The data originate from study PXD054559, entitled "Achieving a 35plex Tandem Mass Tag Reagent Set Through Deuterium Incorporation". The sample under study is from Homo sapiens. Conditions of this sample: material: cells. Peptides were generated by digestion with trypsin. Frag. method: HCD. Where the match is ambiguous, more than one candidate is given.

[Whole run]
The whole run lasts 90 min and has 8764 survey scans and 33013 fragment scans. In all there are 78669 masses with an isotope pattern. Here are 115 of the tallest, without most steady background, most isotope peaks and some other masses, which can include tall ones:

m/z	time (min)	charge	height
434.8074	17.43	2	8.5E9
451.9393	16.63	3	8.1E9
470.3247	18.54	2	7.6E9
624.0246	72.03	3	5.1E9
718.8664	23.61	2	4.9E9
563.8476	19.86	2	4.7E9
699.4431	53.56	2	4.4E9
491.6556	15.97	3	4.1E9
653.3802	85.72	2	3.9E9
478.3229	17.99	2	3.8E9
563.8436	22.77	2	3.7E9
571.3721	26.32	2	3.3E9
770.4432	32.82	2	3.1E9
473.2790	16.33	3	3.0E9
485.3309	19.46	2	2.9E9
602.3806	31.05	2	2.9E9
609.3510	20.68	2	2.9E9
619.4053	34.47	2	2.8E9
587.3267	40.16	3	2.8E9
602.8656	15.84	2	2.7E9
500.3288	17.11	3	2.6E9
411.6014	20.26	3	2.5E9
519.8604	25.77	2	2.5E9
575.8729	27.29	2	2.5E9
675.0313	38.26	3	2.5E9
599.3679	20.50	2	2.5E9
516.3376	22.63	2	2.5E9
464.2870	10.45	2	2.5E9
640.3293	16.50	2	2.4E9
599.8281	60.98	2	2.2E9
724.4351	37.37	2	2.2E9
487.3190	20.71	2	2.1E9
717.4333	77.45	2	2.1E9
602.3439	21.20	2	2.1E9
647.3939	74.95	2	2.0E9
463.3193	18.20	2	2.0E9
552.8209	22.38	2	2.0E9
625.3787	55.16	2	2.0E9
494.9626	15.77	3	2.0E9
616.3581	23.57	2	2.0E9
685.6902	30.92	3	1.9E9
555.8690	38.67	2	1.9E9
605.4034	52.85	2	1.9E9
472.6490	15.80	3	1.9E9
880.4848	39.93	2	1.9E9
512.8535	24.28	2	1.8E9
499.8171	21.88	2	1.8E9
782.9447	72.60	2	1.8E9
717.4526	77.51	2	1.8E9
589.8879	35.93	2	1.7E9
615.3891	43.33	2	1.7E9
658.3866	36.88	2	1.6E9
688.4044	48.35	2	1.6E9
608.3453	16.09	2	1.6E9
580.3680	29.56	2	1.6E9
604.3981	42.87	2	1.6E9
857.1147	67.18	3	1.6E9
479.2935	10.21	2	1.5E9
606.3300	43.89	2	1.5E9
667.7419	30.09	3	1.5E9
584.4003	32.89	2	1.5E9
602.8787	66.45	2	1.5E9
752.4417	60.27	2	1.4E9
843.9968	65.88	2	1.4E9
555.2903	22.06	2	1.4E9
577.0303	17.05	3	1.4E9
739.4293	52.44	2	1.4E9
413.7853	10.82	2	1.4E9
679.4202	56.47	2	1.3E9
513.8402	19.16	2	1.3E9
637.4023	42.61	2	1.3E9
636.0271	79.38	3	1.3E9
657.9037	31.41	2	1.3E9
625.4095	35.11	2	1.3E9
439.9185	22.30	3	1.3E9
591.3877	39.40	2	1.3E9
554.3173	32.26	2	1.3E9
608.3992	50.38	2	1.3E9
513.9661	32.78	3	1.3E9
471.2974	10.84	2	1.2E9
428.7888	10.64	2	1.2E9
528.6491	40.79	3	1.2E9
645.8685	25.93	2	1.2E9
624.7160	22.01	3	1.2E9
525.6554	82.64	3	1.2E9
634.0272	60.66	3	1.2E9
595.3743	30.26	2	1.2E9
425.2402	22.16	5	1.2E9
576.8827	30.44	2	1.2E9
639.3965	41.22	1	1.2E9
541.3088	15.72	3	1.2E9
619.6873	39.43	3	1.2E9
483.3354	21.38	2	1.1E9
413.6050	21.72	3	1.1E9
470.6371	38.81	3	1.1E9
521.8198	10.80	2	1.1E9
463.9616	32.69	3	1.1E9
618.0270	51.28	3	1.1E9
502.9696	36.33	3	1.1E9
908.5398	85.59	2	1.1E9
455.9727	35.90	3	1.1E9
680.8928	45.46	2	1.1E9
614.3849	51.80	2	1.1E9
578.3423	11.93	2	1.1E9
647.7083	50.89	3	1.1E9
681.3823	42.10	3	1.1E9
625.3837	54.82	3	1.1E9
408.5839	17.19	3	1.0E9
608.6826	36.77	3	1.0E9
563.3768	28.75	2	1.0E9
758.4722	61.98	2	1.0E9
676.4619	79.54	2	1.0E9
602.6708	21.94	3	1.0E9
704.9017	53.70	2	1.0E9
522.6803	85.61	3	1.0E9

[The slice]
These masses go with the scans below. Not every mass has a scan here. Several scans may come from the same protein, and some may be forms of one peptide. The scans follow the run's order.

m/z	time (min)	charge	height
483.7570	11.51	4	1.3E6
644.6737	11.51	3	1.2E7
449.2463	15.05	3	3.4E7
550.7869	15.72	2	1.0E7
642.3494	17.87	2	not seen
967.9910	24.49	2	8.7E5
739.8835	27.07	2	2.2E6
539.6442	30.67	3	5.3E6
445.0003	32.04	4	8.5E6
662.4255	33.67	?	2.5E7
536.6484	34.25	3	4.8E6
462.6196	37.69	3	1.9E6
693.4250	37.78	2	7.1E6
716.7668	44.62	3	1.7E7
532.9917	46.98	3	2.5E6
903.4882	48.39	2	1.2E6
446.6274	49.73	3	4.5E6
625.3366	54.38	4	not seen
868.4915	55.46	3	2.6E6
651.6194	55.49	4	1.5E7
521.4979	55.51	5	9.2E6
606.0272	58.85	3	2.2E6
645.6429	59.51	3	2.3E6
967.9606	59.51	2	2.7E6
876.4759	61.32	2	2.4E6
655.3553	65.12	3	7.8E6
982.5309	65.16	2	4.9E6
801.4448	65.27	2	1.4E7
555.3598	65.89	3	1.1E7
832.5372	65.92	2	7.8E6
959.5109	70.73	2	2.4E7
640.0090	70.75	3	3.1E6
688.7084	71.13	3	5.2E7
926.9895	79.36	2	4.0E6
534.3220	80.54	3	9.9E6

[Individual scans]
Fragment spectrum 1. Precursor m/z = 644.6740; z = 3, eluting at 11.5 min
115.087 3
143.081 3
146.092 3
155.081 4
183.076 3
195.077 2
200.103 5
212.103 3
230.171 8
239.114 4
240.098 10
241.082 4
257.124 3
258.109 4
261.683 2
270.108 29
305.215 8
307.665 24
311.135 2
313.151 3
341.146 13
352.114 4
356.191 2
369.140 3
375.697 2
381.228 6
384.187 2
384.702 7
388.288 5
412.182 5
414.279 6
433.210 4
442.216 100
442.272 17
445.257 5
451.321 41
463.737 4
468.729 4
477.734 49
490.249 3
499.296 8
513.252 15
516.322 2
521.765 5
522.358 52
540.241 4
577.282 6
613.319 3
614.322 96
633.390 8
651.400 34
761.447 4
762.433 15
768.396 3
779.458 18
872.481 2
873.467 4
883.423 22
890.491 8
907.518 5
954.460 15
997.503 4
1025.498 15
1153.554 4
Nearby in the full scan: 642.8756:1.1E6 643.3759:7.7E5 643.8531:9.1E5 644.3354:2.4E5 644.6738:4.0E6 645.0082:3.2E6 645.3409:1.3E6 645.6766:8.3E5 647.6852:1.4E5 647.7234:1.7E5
Candidate: (tmtpro)-HGDPGDAAQQEAK(tmtpro), confident, 99%
From: Programmed cell death protein 5 (PDCD5, O14737)
What each peak is: y1 (451.321), y2 (522.358), y2++ (261.683), y3 (651.400), y4 (779.458), y5 (907.518), b1 (442.272), b2 (499.296), b3 (614.322), b3++ (307.665), b4++ (356.191), b5 (768.396), b5++ (384.702), b6 (883.423), b6++ (442.216), b7 (954.460), b7++ (477.734), b8 (1025.498), b8++ (513.252), b9 (1153.554), b9++ (577.282), y3-H2O (633.390), y4-H2O (761.447), y4-NH3 (762.433), y4-H2O++ (381.228), y5-NH3 (890.491), y5-H2O++ (445.257), b5-H2O++ (375.697), b6-H2O++ (433.210), b7-H2O++ (468.729), a1 (414.279), a8 (997.503), int AA-CO (115.087), int AA (143.081), int PG (155.081), int AQ (200.103), int QE-H2O (240.098), int QQ (257.124), int QE (258.109), int GDP (270.108), int PGDA (341.146), int PGDAA (412.182), int PGDAAQ (540.241), intact tag (305.215)

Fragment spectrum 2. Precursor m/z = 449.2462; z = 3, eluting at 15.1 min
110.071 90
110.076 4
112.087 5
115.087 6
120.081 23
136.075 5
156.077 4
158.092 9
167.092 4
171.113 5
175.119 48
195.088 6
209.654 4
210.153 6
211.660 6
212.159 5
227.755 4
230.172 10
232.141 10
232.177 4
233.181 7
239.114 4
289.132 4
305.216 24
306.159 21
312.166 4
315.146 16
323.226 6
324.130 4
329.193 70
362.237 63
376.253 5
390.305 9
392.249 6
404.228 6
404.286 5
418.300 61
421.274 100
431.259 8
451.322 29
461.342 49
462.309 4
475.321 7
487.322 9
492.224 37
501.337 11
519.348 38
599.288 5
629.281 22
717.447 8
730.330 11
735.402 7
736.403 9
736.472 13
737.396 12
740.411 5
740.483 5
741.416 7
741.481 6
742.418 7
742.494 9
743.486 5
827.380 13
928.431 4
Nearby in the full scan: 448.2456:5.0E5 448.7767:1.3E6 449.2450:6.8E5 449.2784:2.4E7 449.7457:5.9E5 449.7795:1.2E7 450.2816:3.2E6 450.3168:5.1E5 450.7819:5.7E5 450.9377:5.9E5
Candidate: (tmtpro)-LTPTHGEMR, confident, 99%
From: ATP-binding cassette sub-family F member 1 (ABCF1, Q8NE71)
What each peak is: y1 (175.119), y2 (306.159), y4 (492.224), y5 (629.281), y5++ (315.146), y6 (730.330), y7 (827.380), y8 (928.431), b1 (418.300), b2 (519.348), b4 (717.447), y1-NH3 (158.092), y2-NH3 (289.132), b2-H2O (501.337), a1 (390.305), int HGE (324.130), imm(H) (110.071), imm(R-NH3) (112.087), intact tag (305.216)

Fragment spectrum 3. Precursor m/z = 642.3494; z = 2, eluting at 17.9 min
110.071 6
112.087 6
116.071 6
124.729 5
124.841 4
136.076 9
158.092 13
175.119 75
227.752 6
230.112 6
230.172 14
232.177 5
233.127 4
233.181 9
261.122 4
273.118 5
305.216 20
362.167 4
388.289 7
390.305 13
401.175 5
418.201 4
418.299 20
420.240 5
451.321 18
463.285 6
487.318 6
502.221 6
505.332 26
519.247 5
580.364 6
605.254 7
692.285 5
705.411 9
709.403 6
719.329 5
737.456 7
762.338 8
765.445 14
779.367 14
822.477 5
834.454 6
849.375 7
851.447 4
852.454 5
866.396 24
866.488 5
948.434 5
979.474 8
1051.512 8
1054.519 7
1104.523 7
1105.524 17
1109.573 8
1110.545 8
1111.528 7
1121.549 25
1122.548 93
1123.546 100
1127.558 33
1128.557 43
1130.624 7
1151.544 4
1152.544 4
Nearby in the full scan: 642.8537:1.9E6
Candidate: (tmtpro)-ISPYTQDR, confident, 98%
From: Bifunctional 3'-phosphoadenosine 5'-phosphosulfate synthase 1 (PAPSS1, O43252)
What each peak is: y1 (175.119), y3 (418.201), y4 (519.247), y6 (779.367), y7 (866.396), b1 (418.299), b2 (505.332), b4 (765.445), b5 (866.488), b7 (1109.573), y1-NH3 (158.092), y2-NH3 (273.118), y3-NH3 (401.175), y4-NH3 (502.221), y6-NH3 (762.338), y7-NH3 (849.375), b2-H2O (487.318), a1 (390.305), int PYT (362.167), int PYTQD (605.254), imm(R-NH3) (112.087), imm(Y) (136.076), intact tag (305.216)

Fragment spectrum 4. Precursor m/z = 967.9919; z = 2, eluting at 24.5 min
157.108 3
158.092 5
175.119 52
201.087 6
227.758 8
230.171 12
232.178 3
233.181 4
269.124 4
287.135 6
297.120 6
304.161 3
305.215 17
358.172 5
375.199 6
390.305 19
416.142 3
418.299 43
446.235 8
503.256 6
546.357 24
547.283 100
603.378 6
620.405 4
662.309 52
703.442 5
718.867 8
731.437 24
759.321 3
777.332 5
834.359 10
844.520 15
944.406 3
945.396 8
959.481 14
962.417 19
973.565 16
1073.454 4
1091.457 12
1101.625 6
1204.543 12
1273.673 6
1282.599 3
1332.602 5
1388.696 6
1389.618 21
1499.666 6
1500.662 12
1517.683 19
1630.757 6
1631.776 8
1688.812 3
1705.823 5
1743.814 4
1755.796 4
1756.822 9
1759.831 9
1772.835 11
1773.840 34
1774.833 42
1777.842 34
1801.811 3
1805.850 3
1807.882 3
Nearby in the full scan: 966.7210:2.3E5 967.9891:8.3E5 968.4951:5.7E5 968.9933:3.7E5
Candidate: (tmtpro)-LQGQLEQGDDTAAER, confident, 99%
From: ATP-binding cassette sub-family F member 1 (ABCF1, Q8NE71)
What each peak is: y1 (175.119), y2 (304.161), y3 (375.199), y4 (446.235), y5 (547.283), y6 (662.309), y7 (777.332), y8 (834.359), y9 (962.417), y10 (1091.457), y11 (1204.543), y12 (1332.602), y13 (1389.618), y14 (1517.683), b1 (418.299), b2 (546.357), b3 (603.378), b4 (731.437), b5 (844.520), b6 (973.565), b7 (1101.625), b9 (1273.673), b10 (1388.696), y1-H2O (157.108), y1-NH3 (158.092), y2-NH3 (287.135), y3-NH3 (358.172), y7-H2O (759.321), y9-H2O (944.406), y9-NH3 (945.396), y10-H2O (1073.454), y14-H2O (1499.666), y14-NH3 (1500.662), a1 (390.305), a4 (703.442), precursor-NH3++ (959.481), int AE (201.087), int QGDD (416.142), intact tag (305.215)

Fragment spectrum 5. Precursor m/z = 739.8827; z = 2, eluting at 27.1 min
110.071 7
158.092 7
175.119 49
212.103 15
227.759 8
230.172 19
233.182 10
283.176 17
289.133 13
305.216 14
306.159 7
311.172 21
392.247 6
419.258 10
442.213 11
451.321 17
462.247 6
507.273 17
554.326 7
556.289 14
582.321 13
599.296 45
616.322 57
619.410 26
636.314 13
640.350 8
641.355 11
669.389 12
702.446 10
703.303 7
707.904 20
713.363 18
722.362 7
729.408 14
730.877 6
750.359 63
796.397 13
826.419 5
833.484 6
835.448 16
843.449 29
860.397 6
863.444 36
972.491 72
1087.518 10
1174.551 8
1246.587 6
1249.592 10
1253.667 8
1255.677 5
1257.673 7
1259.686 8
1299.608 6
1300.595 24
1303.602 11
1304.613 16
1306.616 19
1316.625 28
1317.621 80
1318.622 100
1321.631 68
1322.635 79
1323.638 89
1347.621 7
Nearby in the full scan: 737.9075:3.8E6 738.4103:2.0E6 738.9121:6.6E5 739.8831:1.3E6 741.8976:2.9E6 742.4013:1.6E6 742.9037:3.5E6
Candidate: (tmtpro)-SDENIPGGVMR, confident, 99%
From: Carboxypeptidase D (CPD, O75976)
What each peak is: y1 (175.119), y2 (306.159), y4 (462.247), y6 (616.322), y7 (729.408), y8 (843.449), y9 (972.491), y10 (1087.518), b1 (392.247), b2 (507.273), b3 (636.314), b4 (750.359), b5 (863.444), y1-NH3 (158.092), y2-NH3 (289.133), y6-NH3 (599.296), y8-NH3 (826.419), a4 (722.362), a5 (835.448), precursor-H2O++ (730.877), int PGG (212.103), int PGGV (311.172), int PGGVM (442.213), intact tag (305.216)

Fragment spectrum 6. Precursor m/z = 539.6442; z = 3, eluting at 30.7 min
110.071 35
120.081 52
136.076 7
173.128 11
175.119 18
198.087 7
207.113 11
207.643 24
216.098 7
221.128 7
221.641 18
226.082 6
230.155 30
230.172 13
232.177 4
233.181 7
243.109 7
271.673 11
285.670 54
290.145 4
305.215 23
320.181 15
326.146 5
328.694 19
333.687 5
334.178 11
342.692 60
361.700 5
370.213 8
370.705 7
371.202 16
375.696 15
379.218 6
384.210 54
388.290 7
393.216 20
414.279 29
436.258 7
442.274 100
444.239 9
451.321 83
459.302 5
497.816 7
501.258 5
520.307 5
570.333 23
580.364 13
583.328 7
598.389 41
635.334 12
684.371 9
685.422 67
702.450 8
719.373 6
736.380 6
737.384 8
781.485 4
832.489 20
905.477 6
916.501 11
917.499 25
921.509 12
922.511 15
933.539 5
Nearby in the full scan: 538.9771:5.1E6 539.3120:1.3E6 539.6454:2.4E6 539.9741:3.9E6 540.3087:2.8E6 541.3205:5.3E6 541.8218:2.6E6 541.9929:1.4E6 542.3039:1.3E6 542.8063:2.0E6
Candidate: (tmtpro)-HQNTFSFK(tmtpro), probable, 90%
From: Uncharacterized protein C9orf85 (C9orf85, Q96MD7)
What each peak is: y1 (451.321), y2 (598.389), y3 (685.422), y4 (832.489), y5 (933.539), b1 (442.274), b1++ (221.641), b2 (570.333), b2++ (285.670), b3 (684.371), b3++ (342.692), b4++ (393.216), b3-H2O++ (333.687), b3-NH3++ (334.178), b4-H2O++ (384.210), b6-H2O++ (501.258), a1 (414.279), int NT-H2O (198.087), int NT (216.098), int QN (243.109), imm(H) (110.071), imm(F) (120.081), intact tag (305.215)

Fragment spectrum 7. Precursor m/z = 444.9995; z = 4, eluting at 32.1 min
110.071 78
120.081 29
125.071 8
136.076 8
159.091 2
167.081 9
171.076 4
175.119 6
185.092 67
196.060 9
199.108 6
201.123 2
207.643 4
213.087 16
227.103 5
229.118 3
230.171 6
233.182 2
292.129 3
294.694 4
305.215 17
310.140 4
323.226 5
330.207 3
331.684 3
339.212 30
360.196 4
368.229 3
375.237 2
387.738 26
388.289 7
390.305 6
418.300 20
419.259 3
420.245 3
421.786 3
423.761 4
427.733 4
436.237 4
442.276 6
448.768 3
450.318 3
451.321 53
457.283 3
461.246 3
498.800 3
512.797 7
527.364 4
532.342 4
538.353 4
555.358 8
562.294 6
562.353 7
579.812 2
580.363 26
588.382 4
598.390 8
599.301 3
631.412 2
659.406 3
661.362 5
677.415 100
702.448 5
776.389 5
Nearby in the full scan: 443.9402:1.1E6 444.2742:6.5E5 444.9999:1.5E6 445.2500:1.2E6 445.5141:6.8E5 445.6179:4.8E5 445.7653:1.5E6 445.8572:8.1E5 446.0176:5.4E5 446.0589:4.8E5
Candidate: (tmtpro)-LHPM(ox)QFDHK(tmtpro), probable, 90%
From: Mediator of RNA polymerase II transcription subunit 7 (MED7, O43513)
What each peak is: y1 (451.321), y2 (588.382), y2++ (294.694), b1 (418.300), b2 (555.358), a1 (390.305), a2 (527.364), imm(H) (110.071), imm(F) (120.081), intact tag (305.215)

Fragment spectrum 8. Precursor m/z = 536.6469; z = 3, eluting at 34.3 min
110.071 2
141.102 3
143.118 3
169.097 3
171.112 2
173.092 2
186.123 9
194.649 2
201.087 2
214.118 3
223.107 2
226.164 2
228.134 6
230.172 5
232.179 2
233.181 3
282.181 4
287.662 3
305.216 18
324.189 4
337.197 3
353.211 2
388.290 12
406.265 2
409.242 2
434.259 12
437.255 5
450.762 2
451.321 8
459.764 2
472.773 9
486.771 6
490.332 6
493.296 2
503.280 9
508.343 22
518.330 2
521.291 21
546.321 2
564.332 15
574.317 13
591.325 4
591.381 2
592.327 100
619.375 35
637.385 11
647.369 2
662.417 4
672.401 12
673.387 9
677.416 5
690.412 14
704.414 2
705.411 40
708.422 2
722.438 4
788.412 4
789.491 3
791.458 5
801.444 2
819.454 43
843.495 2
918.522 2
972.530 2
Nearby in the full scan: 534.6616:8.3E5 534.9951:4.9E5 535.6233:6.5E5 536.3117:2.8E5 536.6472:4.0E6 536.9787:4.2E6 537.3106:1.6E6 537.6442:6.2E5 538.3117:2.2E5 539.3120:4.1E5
Candidate: (tmtpro)-ESAINVAE(-h2o)GK(tmtpro), likely, 75%
From: Stomatin-like protein 2, mitochondrial (STOML2, Q9UJZ1), if the peptide is right
What each peak is: y1 (451.321), y1++ (226.164), y2 (508.343), y3 (619.375), y4 (690.412), b1 (434.259), b2 (521.291), b3 (592.327), b4 (705.411), b5 (819.454), b6 (918.522), y2-H2O (490.332), y4-H2O (672.401), y4-NH3 (673.387), y4-NH3++ (337.197), b2-H2O (503.280), b3-H2O (574.317), b5-H2O (801.444), b7-NH3 (972.530), a1 (406.265), a2 (493.296), a3 (564.332), a4 (677.416), a5 (791.458), int VA-CO (143.118), int VA (171.112), int NV-CO (186.123), int NV (214.118), int IN (228.134), intact tag (305.216)

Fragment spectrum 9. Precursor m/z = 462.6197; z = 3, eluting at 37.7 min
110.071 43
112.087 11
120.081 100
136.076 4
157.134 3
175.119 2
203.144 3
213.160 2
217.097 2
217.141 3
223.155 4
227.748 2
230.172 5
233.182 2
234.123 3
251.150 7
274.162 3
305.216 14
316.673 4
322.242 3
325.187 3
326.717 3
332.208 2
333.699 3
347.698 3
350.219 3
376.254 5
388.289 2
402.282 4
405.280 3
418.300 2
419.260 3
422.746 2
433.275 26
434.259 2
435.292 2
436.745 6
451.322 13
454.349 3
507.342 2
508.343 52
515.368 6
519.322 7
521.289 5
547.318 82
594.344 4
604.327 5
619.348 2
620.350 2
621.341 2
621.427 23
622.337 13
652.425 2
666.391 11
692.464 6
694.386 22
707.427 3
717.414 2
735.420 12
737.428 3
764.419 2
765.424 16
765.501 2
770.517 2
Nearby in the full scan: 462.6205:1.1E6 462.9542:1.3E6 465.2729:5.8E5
Candidate: (tmtpro)-QNFALGK(tmtpro), confident, 99%
From: DCC-interacting protein 13-beta (APPL2, Q8NEU8)
What each peak is: y1 (451.322), y2 (508.343), y3 (621.427), y4 (692.464), b1 (433.275), b2 (547.318), b3 (694.386), b4 (765.424), a1 (405.280), a2 (519.322), a3 (666.391), a4 (737.428), imm(F) (120.081), intact tag (305.216)

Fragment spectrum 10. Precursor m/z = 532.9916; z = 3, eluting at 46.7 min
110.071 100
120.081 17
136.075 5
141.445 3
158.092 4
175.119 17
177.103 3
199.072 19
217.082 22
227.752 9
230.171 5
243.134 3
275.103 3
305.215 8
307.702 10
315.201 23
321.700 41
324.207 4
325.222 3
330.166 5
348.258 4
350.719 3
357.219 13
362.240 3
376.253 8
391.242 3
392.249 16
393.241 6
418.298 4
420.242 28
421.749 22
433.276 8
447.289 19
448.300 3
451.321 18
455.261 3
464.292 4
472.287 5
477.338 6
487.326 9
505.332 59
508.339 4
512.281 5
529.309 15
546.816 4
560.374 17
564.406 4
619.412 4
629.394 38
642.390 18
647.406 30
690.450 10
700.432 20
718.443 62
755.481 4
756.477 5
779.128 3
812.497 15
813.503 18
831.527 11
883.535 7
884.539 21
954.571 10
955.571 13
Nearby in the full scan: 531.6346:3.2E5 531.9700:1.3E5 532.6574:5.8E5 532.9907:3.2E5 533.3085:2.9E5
Candidate: (tmtpro)-SLHAAGLLGPSLR as its M+1 isotope, confident, 99%
From: Espin (ESPN, B1AK53)
What each peak is: y1 (175.119), y4 (472.287), y5 (529.309), y7 (755.481), y8 (812.497), y9 (883.535), b1 (392.249), b2 (505.332), b3 (642.390), b3++ (321.700), b4++ (357.219), b7 (954.571), y1-NH3 (158.092), y4-NH3 (455.261), y5-NH3 (512.281), b2-H2O (487.326), a2 (477.338), imm(H) (110.071), intact tag (305.215), y8 isotope (813.503), y9 isotope (884.539), b7 isotope (955.571)

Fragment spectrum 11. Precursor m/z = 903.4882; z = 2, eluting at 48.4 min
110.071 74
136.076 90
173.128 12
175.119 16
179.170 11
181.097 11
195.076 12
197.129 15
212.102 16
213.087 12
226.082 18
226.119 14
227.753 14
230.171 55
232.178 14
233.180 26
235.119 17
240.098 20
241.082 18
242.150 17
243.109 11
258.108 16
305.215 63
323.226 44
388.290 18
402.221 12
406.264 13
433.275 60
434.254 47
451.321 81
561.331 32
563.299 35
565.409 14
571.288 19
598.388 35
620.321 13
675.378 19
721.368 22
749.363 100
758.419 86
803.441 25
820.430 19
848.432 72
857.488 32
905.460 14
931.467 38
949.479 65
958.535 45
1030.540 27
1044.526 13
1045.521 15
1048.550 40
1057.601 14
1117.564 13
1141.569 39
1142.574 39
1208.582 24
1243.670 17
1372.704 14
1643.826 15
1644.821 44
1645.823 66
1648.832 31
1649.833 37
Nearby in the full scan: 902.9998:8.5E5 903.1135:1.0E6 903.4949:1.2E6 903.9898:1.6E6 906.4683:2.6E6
Candidate: (tmtpro)-EEGEVTVC(cam)FK(tmtpro), confident, 99%
From: Dynactin subunit 4 (DCTN4, Q9UJW0)
What each peak is: y1 (451.321), y2 (598.388), y3 (758.419), y4 (857.488), y5 (958.535), y6 (1057.601), y8 (1243.670), y9 (1372.704), b1 (434.254), b2 (563.299), b3 (620.321), b4 (749.363), b5 (848.432), b6 (949.479), b7 (1048.550), b8 (1208.582), b6-H2O (931.467), b7-H2O (1030.540), a1 (406.264), a4 (721.368), intact tag (305.215)

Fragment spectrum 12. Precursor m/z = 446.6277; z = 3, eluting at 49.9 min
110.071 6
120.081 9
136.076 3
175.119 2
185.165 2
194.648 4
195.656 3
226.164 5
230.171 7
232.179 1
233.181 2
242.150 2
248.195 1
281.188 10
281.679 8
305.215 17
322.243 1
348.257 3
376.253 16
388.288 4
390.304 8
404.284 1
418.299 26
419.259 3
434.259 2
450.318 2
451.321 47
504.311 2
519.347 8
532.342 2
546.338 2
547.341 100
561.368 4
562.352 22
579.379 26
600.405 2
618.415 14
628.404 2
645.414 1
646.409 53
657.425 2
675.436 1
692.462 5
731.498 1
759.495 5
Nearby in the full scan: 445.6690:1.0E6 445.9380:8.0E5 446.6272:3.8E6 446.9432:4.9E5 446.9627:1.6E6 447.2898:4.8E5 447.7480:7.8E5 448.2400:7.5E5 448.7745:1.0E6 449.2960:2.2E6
Candidate: (tmtpro)-ELVLAGK(tmtpro), probable, 90%
From: Dynactin subunit 4 (DCTN4, Q9UJW0)
What each peak is: y1 (451.321), y1++ (226.164), y3 (579.379), y4 (692.462), b1 (434.259), b2 (547.341), b3 (646.409), b4 (759.495), y3-H2O (561.368), y3-NH3 (562.352), y3-NH3++ (281.679), y4-NH3 (675.436), b3-H2O (628.404), a2 (519.347), a3 (618.415), a4 (731.498), int LAG (242.150), intact tag (305.215)

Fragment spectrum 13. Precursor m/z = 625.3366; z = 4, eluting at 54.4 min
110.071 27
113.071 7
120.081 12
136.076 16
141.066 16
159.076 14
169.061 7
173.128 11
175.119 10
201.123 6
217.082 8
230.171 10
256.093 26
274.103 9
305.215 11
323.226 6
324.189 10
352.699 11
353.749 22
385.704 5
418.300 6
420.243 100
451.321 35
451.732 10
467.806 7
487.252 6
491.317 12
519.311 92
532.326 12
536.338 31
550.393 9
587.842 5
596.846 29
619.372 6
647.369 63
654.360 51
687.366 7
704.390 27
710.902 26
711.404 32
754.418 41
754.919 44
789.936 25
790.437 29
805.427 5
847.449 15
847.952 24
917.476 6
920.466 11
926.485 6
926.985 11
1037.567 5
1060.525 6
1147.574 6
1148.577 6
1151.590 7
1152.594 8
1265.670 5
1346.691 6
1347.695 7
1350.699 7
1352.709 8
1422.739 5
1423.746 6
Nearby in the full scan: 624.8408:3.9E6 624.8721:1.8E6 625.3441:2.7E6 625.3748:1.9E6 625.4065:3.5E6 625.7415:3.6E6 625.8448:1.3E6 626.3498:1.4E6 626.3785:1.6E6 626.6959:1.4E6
Candidate: (tmtpro)-DVQGTDASLDEELDRVK(tmtpro), confident, 99%
From: Stomatin-like protein 2, mitochondrial (STOML2, Q9UJZ1)
What each peak is: y1 (451.321), y2 (550.393), y3++ (353.749), y5++ (467.806), y6++ (532.326), y7++ (596.846), y8++ (654.360), y9++ (710.902), y10++ (754.418), y11++ (789.936), y12++ (847.449), y14++ (926.485), b1 (420.243), b2 (519.311), b3 (647.369), b4 (704.390), b6 (920.466), y7-H2O++ (587.842), y14-H2O++ (917.476), b4-NH3 (687.366), b8-H2O (1060.525), a2 (491.317), a3 (619.372), int GT-H2O (141.066), int GT (159.076), int SL-CO (173.128), int SL (201.123), int TD (217.082), int GTD-H2O (256.093), int GTD (274.103), intact tag (305.215), y9++ isotope (711.404), y10++ isotope (754.919), y11++ isotope (790.437), y12++ isotope (847.952), y14++ isotope (926.985)

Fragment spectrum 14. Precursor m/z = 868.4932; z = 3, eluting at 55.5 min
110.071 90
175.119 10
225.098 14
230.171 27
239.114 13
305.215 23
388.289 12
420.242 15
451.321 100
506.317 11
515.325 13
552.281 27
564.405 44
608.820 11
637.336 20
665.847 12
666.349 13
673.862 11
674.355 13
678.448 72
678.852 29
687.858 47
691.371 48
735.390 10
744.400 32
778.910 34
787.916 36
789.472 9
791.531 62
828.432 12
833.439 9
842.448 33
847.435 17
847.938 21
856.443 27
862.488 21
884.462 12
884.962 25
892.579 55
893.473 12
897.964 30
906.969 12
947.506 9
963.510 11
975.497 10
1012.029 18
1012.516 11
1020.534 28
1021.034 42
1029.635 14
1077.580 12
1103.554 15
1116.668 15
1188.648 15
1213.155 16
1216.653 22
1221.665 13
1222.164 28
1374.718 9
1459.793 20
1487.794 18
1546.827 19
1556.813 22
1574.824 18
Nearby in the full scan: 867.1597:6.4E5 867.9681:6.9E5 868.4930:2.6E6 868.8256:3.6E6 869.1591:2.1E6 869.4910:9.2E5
Candidate: (tmtpro)-DRDHFQLGTLSHTLNIK(tmtpro), confident, 99%
From: AP-3 complex subunit beta-1 (AP3B1, O00203)
What each peak is: y1 (451.321), y2 (564.405), y3 (678.448), y4 (791.531), y5 (892.579), y6 (1029.635), y6++ (515.325), y7 (1116.668), b1 (420.242), b3 (691.371), b4 (828.432), b5 (975.497), b6 (1103.554), b6++ (552.281), b7++ (608.820), b8++ (637.336), b9 (1374.718), b9++ (687.858), b10 (1487.794), b10++ (744.400), b11 (1574.824), b11++ (787.916), b12++ (856.443), b13++ (906.969), b14++ (963.510), b15++ (1020.534), y6-H2O++ (506.317), b9-H2O++ (678.852), b10-H2O++ (735.390), b11-H2O (1556.813), b11-H2O++ (778.910), b12-H2O++ (847.435), b12-NH3++ (847.938), b13-H2O++ (897.964), b15-NH3++ (1012.029), a5 (947.506), a10 (1459.793), a11 (1546.827), precursor-H2O+++ (862.488), int SH (225.098), int HT (239.114), imm(H) (110.071), intact tag (305.215), b15++ isotope (1021.034)

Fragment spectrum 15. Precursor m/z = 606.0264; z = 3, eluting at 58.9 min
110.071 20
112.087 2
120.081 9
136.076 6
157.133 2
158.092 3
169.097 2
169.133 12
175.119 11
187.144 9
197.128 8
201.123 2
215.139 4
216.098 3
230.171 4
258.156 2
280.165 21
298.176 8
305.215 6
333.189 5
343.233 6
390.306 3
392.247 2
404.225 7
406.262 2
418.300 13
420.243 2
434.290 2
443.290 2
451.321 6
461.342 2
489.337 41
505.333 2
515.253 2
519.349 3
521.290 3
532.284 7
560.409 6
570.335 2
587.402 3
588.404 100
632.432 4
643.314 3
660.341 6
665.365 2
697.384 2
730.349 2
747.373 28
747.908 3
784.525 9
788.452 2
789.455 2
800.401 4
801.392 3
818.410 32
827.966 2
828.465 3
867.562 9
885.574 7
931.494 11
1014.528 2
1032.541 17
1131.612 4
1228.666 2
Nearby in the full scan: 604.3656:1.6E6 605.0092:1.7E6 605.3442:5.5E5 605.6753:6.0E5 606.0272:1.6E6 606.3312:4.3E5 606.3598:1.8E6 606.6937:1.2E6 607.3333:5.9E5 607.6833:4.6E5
Candidate: (tmtpro)-LAVPVTLASQQAGTR, confident, 99%
From: AT-rich interactive domain-containing protein 3B (ARID3B, Q8IVW6)
What each peak is: y1 (175.119), y3 (333.189), y4 (404.225), y5 (532.284), y6 (660.341), y7 (747.373), y8 (818.410), y9 (931.494), y10 (1032.541), y11 (1131.612), y12 (1228.666), b1 (418.300), b2 (489.337), b3 (588.404), b5 (784.525), b6 (885.574), y1-NH3 (158.092), y2-H2O (258.156), y5-NH3 (515.253), y6-NH3 (643.314), y7-NH3 (730.349), y8-H2O (800.401), y8-NH3 (801.392), y10-H2O (1014.528), b6-H2O (867.562), a1 (390.306), a2 (461.342), a3 (560.409), int VP-CO (169.133), int TL-CO (187.144), int VP (197.128), int VT (201.123), int TL (215.139), int SQ (216.098), int PVT-H2O (280.165), int PVT (298.176), imm(R-NH3) (112.087), intact tag (305.215)

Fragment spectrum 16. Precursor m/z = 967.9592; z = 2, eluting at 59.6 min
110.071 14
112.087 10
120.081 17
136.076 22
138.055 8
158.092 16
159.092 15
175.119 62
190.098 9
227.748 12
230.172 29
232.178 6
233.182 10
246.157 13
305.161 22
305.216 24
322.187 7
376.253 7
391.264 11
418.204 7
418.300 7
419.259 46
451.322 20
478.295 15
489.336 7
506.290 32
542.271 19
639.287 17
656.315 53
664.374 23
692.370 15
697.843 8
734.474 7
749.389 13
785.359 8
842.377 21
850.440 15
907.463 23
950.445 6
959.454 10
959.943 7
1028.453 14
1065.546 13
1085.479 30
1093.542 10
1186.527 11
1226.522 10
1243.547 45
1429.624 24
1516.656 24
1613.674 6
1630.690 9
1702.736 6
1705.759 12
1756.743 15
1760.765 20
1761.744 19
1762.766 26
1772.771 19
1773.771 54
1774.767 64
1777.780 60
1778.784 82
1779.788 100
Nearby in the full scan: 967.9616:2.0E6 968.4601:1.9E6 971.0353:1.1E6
Candidate: (tmtpro)-NSWGTGWGENGYFR, confident, 99%
From: Dipeptidyl peptidase 1 (CTSC, P53634)
What each peak is: y1 (175.119), y2 (322.187), y4 (542.271), y5 (656.315), y6 (785.359), y7 (842.377), y8 (1028.453), y9 (1085.479), y10 (1186.527), y11 (1243.547), y12 (1429.624), y13 (1516.656), b1 (419.259), b2 (506.290), b3 (692.370), b4 (749.389), b5 (850.440), b6 (907.463), b7 (1093.542), y1-NH3 (158.092), y2-NH3 (305.161), y5-NH3 (639.287), y11-NH3 (1226.522), a1 (391.264), a2 (478.295), a3 (664.374), a7 (1065.546), precursor-NH3++ (959.454), imm(R-NH3) (112.087), imm(F) (120.081), imm(Y) (136.076), imm(W) (159.092), intact tag (305.216)

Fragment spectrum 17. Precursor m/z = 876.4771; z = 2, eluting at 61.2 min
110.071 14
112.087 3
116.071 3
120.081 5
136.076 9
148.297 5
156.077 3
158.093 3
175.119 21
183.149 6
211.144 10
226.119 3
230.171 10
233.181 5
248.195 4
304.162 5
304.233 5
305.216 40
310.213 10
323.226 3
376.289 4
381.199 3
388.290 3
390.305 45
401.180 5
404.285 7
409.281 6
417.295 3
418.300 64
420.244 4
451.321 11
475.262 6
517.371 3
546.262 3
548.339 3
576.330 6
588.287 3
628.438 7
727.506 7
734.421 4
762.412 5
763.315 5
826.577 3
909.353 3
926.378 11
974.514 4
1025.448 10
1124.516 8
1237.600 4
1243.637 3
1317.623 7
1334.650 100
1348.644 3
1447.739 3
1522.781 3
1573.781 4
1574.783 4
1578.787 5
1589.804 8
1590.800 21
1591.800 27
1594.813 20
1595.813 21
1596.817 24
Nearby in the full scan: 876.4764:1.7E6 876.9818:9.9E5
Candidate: (tmtpro)-IPLVVYGC(cam)QNER, confident, 99%
From: tRNA-specific adenosine deaminase 2 (ADAT2, Q7Z6V5)
What each peak is: y1 (175.119), y2 (304.162), y4 (546.262), y6 (763.315), y7 (926.378), y8 (1025.448), y9 (1124.516), y10 (1237.600), y11 (1334.650), b1 (418.300), b3 (628.438), b4 (727.506), b5 (826.577), y1-NH3 (158.093), y3-NH3 (401.180), y7-NH3 (909.353), y11-NH3 (1317.623), a1 (390.305), int PL-CO (183.149), int PL (211.144), int PLV (310.213), int PLVV (409.281), imm(R-NH3) (112.087), imm(Y) (136.076), intact tag (305.216)

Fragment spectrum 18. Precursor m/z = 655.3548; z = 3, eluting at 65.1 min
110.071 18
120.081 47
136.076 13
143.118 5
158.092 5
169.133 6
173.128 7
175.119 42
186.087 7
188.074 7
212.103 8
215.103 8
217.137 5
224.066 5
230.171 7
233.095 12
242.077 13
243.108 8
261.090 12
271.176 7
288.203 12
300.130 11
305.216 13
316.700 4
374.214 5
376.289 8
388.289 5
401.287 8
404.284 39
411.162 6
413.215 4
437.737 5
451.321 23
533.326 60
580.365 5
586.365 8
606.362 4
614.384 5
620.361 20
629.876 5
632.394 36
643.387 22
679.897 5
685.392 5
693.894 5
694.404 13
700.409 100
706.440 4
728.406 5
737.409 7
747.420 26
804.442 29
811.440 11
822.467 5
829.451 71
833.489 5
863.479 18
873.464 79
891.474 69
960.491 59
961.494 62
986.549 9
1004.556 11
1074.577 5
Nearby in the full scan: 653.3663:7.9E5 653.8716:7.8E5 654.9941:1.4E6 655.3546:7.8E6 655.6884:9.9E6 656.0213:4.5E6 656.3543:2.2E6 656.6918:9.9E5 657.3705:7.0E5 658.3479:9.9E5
Candidate: (tmtpro)-VEVDGSIMEGGGQILR, confident, 99%
From: RNA 3'-terminal phosphate cyclase (RTCA, O00442)
What each peak is: y1 (175.119), y2 (288.203), y3 (401.287), y5 (586.365), y6 (643.387), y7 (700.409), y8 (829.451), y9 (960.491), b1 (404.284), b2 (533.326), b3 (632.394), b4 (747.420), b5 (804.442), b6 (891.474), b7 (1004.556), y1-NH3 (158.092), y2-NH3 (271.176), y8-H2O (811.440), b3-H2O (614.384), b6-H2O (873.464), b7-H2O (986.549), a1 (376.289), a6 (863.479), int GQ (186.087), int VD (215.103), int ME-CO (233.095), int GGQ (243.108), int ME (261.090), int GGGQ (300.130), intact tag (305.216), y9 isotope (961.494)

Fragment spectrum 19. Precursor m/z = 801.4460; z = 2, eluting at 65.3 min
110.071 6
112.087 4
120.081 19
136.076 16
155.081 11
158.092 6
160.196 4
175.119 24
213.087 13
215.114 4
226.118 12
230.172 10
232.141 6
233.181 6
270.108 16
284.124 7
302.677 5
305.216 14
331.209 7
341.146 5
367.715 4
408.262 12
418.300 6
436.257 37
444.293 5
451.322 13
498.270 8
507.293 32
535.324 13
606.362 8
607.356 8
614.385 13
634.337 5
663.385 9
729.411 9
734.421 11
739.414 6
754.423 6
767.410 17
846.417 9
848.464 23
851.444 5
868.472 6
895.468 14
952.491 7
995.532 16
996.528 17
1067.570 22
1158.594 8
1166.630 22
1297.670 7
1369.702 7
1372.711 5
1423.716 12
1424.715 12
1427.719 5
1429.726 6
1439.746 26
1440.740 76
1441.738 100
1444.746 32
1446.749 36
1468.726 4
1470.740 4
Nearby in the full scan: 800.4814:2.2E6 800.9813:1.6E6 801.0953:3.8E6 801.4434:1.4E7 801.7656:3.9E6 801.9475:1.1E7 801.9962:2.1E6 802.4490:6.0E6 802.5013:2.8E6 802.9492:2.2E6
Candidate: (tmtpro)-MVAGANFYIVGR, confident, 99%
From: Bifunctional 3'-phosphoadenosine 5'-phosphosulfate synthase 1 (PAPSS1, O43252)
What each peak is: y1 (175.119), y2 (232.141), y3 (331.209), y4 (444.293), y5 (607.356), y6 (754.423), y7 (868.472), y9 (996.528), y10 (1067.570), y11 (1166.630), b1 (436.257), b2 (535.324), b3 (606.362), b4 (663.385), b5 (734.421), b6 (848.464), b7 (995.532), b8 (1158.594), y1-NH3 (158.092), y2-NH3 (215.114), y7-NH3 (851.444), a1 (408.262), imm(R-NH3) (112.087), imm(F) (120.081), imm(Y) (136.076), intact tag (305.216)

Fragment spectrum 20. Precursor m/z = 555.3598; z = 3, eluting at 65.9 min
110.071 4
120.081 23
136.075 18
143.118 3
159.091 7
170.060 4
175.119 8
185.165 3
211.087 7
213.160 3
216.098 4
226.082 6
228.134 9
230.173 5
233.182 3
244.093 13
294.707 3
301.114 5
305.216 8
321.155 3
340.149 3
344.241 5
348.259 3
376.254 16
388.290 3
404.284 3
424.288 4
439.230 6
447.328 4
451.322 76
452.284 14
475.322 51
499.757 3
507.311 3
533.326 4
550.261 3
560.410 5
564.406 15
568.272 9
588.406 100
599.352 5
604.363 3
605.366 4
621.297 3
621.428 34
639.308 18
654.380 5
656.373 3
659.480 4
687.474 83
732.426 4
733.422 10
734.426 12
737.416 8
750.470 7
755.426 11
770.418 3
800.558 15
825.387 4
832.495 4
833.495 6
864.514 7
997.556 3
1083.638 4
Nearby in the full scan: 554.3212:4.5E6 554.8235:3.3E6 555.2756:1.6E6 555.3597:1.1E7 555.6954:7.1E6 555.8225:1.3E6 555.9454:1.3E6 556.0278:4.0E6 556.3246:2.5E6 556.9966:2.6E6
Candidate: (tmtpro)-AVIVLNEGIK(tmtpro), confident, 99%
From: Carboxypeptidase D (CPD, O75976)
What each peak is: y1 (451.322), y2 (564.406), y3 (621.428), y4 (750.470), y5 (864.514), b1 (376.254), b2 (475.322), b3 (588.406), b4 (687.474), b5 (800.558), b8-NH3 (1083.638), a1 (348.259), a2 (447.328), a3 (560.410), a4 (659.480), int VI-CO (185.165), int VI (213.160), int NE-CO (216.098), int NE-H2O (226.082), int LN (228.134), int NE (244.093), int NEG (301.114), intact tag (305.216)

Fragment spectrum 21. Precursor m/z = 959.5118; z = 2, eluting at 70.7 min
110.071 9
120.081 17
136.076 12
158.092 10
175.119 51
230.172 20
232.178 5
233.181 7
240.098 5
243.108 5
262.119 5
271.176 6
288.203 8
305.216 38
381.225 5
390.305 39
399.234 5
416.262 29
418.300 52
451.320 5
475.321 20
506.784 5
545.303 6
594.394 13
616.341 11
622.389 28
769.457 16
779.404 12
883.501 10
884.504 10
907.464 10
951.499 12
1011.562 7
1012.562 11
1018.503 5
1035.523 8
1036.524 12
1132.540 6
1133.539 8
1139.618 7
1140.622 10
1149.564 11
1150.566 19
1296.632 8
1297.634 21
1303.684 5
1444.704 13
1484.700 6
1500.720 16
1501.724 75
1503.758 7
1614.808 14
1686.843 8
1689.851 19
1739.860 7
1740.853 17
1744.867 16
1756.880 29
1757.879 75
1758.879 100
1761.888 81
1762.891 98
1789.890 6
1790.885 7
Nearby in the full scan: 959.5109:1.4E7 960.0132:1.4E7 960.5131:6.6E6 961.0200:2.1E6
Candidate: (tmtpro)-IGFFNQQYAEQLR, confident, 99%
From: ATP-binding cassette sub-family F member 1 (ABCF1, Q8NE71)
What each peak is: y1 (175.119), y2 (288.203), y3 (416.262), y4 (545.303), y5 (616.341), y6 (779.404), y7 (907.464), y8 (1035.523), y9 (1149.564), y10 (1296.632), y12 (1500.720), b1 (418.300), b2 (475.321), b3 (622.389), b4 (769.457), b5 (883.501), b6 (1011.562), b7 (1139.618), y1-NH3 (158.092), y2-NH3 (271.176), y3-NH3 (399.234), y8-NH3 (1018.503), y9-NH3 (1132.540), a1 (390.305), a3 (594.394), imm(F) (120.081), imm(Y) (136.076), intact tag (305.216), b5 isotope (884.504), b7 isotope (1140.622)

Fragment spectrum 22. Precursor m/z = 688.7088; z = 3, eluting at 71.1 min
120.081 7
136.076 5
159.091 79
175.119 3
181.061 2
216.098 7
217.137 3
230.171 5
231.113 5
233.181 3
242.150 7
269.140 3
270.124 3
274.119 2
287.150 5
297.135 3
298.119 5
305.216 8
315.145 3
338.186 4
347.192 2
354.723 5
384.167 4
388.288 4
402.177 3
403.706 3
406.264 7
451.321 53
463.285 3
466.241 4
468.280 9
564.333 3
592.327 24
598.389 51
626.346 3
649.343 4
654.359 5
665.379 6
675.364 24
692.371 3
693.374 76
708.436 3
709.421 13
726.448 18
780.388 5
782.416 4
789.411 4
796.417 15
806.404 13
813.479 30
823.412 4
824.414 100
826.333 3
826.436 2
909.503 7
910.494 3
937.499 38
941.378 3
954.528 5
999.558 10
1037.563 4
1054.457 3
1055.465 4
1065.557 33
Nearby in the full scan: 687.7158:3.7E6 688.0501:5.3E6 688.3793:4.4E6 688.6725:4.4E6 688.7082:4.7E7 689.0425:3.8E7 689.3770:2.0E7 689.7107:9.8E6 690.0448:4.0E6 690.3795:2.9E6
Candidate: (tmtpro)-TGETMIQWSQFK(tmtpro), confident, 99%
From: Serine/threonine-protein phosphatase 4 regulatory subunit 2 (PPP4R2, Q9NY27)
What each peak is: y1 (451.321), y2 (598.389), y3 (726.448), y4 (813.479), y5 (999.558), b1 (406.264), b2 (463.285), b3 (592.327), b4 (693.374), b5 (824.414), b6 (937.499), b7 (1065.557), y3-H2O (708.436), y3-NH3 (709.421), b4-H2O (675.364), b5-H2O (806.404), a3 (564.333), a4 (665.379), a5 (796.417), a6 (909.503), a7 (1037.563), int SQ (216.098), int IQ (242.150), int WS (274.119), int QW-CO (287.150), int QW (315.145), int QWS-H2O (384.167), int QWS (402.177), imm(F) (120.081), imm(W) (159.091), intact tag (305.216)

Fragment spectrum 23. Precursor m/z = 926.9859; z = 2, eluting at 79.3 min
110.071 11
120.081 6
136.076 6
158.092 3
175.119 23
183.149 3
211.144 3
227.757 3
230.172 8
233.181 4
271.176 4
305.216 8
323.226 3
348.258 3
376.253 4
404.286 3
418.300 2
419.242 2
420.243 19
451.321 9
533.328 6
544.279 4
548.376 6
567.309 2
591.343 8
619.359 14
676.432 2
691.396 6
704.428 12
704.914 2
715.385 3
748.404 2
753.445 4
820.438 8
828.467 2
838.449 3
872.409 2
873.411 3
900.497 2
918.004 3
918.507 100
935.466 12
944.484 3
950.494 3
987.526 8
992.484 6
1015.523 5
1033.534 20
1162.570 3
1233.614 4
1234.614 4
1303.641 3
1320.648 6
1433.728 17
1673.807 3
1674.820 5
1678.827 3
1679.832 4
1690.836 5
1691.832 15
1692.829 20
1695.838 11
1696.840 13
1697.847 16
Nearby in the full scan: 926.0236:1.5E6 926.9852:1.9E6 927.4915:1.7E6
Candidate: (tmtpro)-DLSAEN(deam)GLESLMLR, confident, 99%
From: Carboxypeptidase D (CPD, O75976)
What each peak is: y1 (175.119), y3 (419.242), y5 (619.359), y6 (748.404), y8 (918.507), y9 (1033.534), y10 (1162.570), y11 (1233.614), y12 (1320.648), y13 (1433.728), b1 (420.243), b2 (533.328), b4 (691.396), b5 (820.438), b6 (935.466), b7 (992.484), b9 (1234.614), y1-NH3 (158.092), y2-NH3 (271.176), y8-H2O (900.497), y9-H2O (1015.523), b10-H2O (1303.641), intact tag (305.216)

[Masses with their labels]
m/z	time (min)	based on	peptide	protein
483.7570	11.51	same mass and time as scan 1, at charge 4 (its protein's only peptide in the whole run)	(tmtpro)-HGDPGDAAQQEAK(tmtpro)	PDCD5 (rests on one peptide)
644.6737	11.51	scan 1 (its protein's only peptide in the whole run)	(tmtpro)-HGDPGDAAQQEAK(tmtpro)	PDCD5 (rests on one peptide)
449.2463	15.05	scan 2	(tmtpro)-LTPTHGEMR	ABCF1
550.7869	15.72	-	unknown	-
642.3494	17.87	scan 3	(tmtpro)-ISPYTQDR	PAPSS1
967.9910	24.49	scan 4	(tmtpro)-LQGQLEQGDDTAAER	ABCF1
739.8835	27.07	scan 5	(tmtpro)-SDENIPGGVMR	CPD
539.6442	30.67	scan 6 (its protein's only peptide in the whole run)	(tmtpro)-HQNTFSFK(tmtpro)	C9orf85 (rests on one peptide)
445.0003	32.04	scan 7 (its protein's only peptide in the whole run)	(tmtpro)-LHPM(ox)QFDHK(tmtpro)	MED7 (rests on one peptide)
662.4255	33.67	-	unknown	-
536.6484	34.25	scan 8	(tmtpro)-ESAINVAE(-h2o)GK(tmtpro) (uncertain)	STOML2, if the peptide is right
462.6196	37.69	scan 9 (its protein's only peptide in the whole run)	(tmtpro)-QNFALGK(tmtpro)	APPL2 (rests on one peptide)
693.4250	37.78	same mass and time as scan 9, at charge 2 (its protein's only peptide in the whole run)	(tmtpro)-QNFALGK(tmtpro)	APPL2 (rests on one peptide)
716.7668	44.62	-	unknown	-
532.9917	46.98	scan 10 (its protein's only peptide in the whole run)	(tmtpro)-SLHAAGLLGPSLR as its M+1 isotope	ESPN (rests on one peptide)
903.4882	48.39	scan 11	(tmtpro)-EEGEVTVC(cam)FK(tmtpro)	DCTN4
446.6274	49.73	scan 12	(tmtpro)-ELVLAGK(tmtpro)	DCTN4
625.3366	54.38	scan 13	(tmtpro)-DVQGTDASLDEELDRVK(tmtpro)	STOML2
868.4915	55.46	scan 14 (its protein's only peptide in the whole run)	(tmtpro)-DRDHFQLGTLSHTLNIK(tmtpro)	AP3B1 (rests on one peptide)
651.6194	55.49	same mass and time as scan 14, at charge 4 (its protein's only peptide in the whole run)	(tmtpro)-DRDHFQLGTLSHTLNIK(tmtpro)	AP3B1 (rests on one peptide)
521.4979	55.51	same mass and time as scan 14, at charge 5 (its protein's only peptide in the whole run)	(tmtpro)-DRDHFQLGTLSHTLNIK(tmtpro)	AP3B1 (rests on one peptide)
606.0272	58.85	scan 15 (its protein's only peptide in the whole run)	(tmtpro)-LAVPVTLASQQAGTR	ARID3B (rests on one peptide)
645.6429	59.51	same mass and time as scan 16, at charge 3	(tmtpro)-NSWGTGWGENGYFR	CTSC
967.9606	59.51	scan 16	(tmtpro)-NSWGTGWGENGYFR	CTSC
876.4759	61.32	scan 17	(tmtpro)-IPLVVYGC(cam)QNER	ADAT2
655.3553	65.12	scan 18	(tmtpro)-VEVDGSIMEGGGQILR	RTCA
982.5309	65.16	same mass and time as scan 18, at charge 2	(tmtpro)-VEVDGSIMEGGGQILR	RTCA
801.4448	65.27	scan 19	(tmtpro)-MVAGANFYIVGR	PAPSS1
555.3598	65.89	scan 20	(tmtpro)-AVIVLNEGIK(tmtpro)	CPD
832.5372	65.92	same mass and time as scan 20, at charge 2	(tmtpro)-AVIVLNEGIK(tmtpro)	CPD
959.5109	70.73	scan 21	(tmtpro)-IGFFNQQYAEQLR	ABCF1
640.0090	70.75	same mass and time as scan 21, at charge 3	(tmtpro)-IGFFNQQYAEQLR	ABCF1
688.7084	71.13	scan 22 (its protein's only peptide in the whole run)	(tmtpro)-TGETMIQWSQFK(tmtpro)	PPP4R2 (rests on one peptide)
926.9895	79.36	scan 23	(tmtpro)-DLSAEN(deam)GLESLMLR	CPD
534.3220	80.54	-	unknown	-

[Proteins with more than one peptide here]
- Scans 2, 4 and 21: 3 peptides of ATP-binding cassette sub-family F member 1 (ABCF1, Q8NE71). These scans cover residues 397-411, 675-683 and 690-702 of its 845 residues.
- Scans 3 and 19: 2 peptides of Bifunctional 3'-phosphoadenosine 5'-phosphosulfate synthase 1 (PAPSS1, O43252). These scans cover residues 132-139 and 511-522 of its 624 residues.
- Scans 5, 20 and 23: 3 peptides of Carboxypeptidase D (CPD, O75976). These scans cover residues 908-921, 1144-1154 and 1230-1239 of its 1380 residues.
- Scans 11 and 12: 2 peptides of Dynactin subunit 4 (DCTN4, Q9UJW0). These scans cover residues 364-370 and 411-420 of its 460 residues.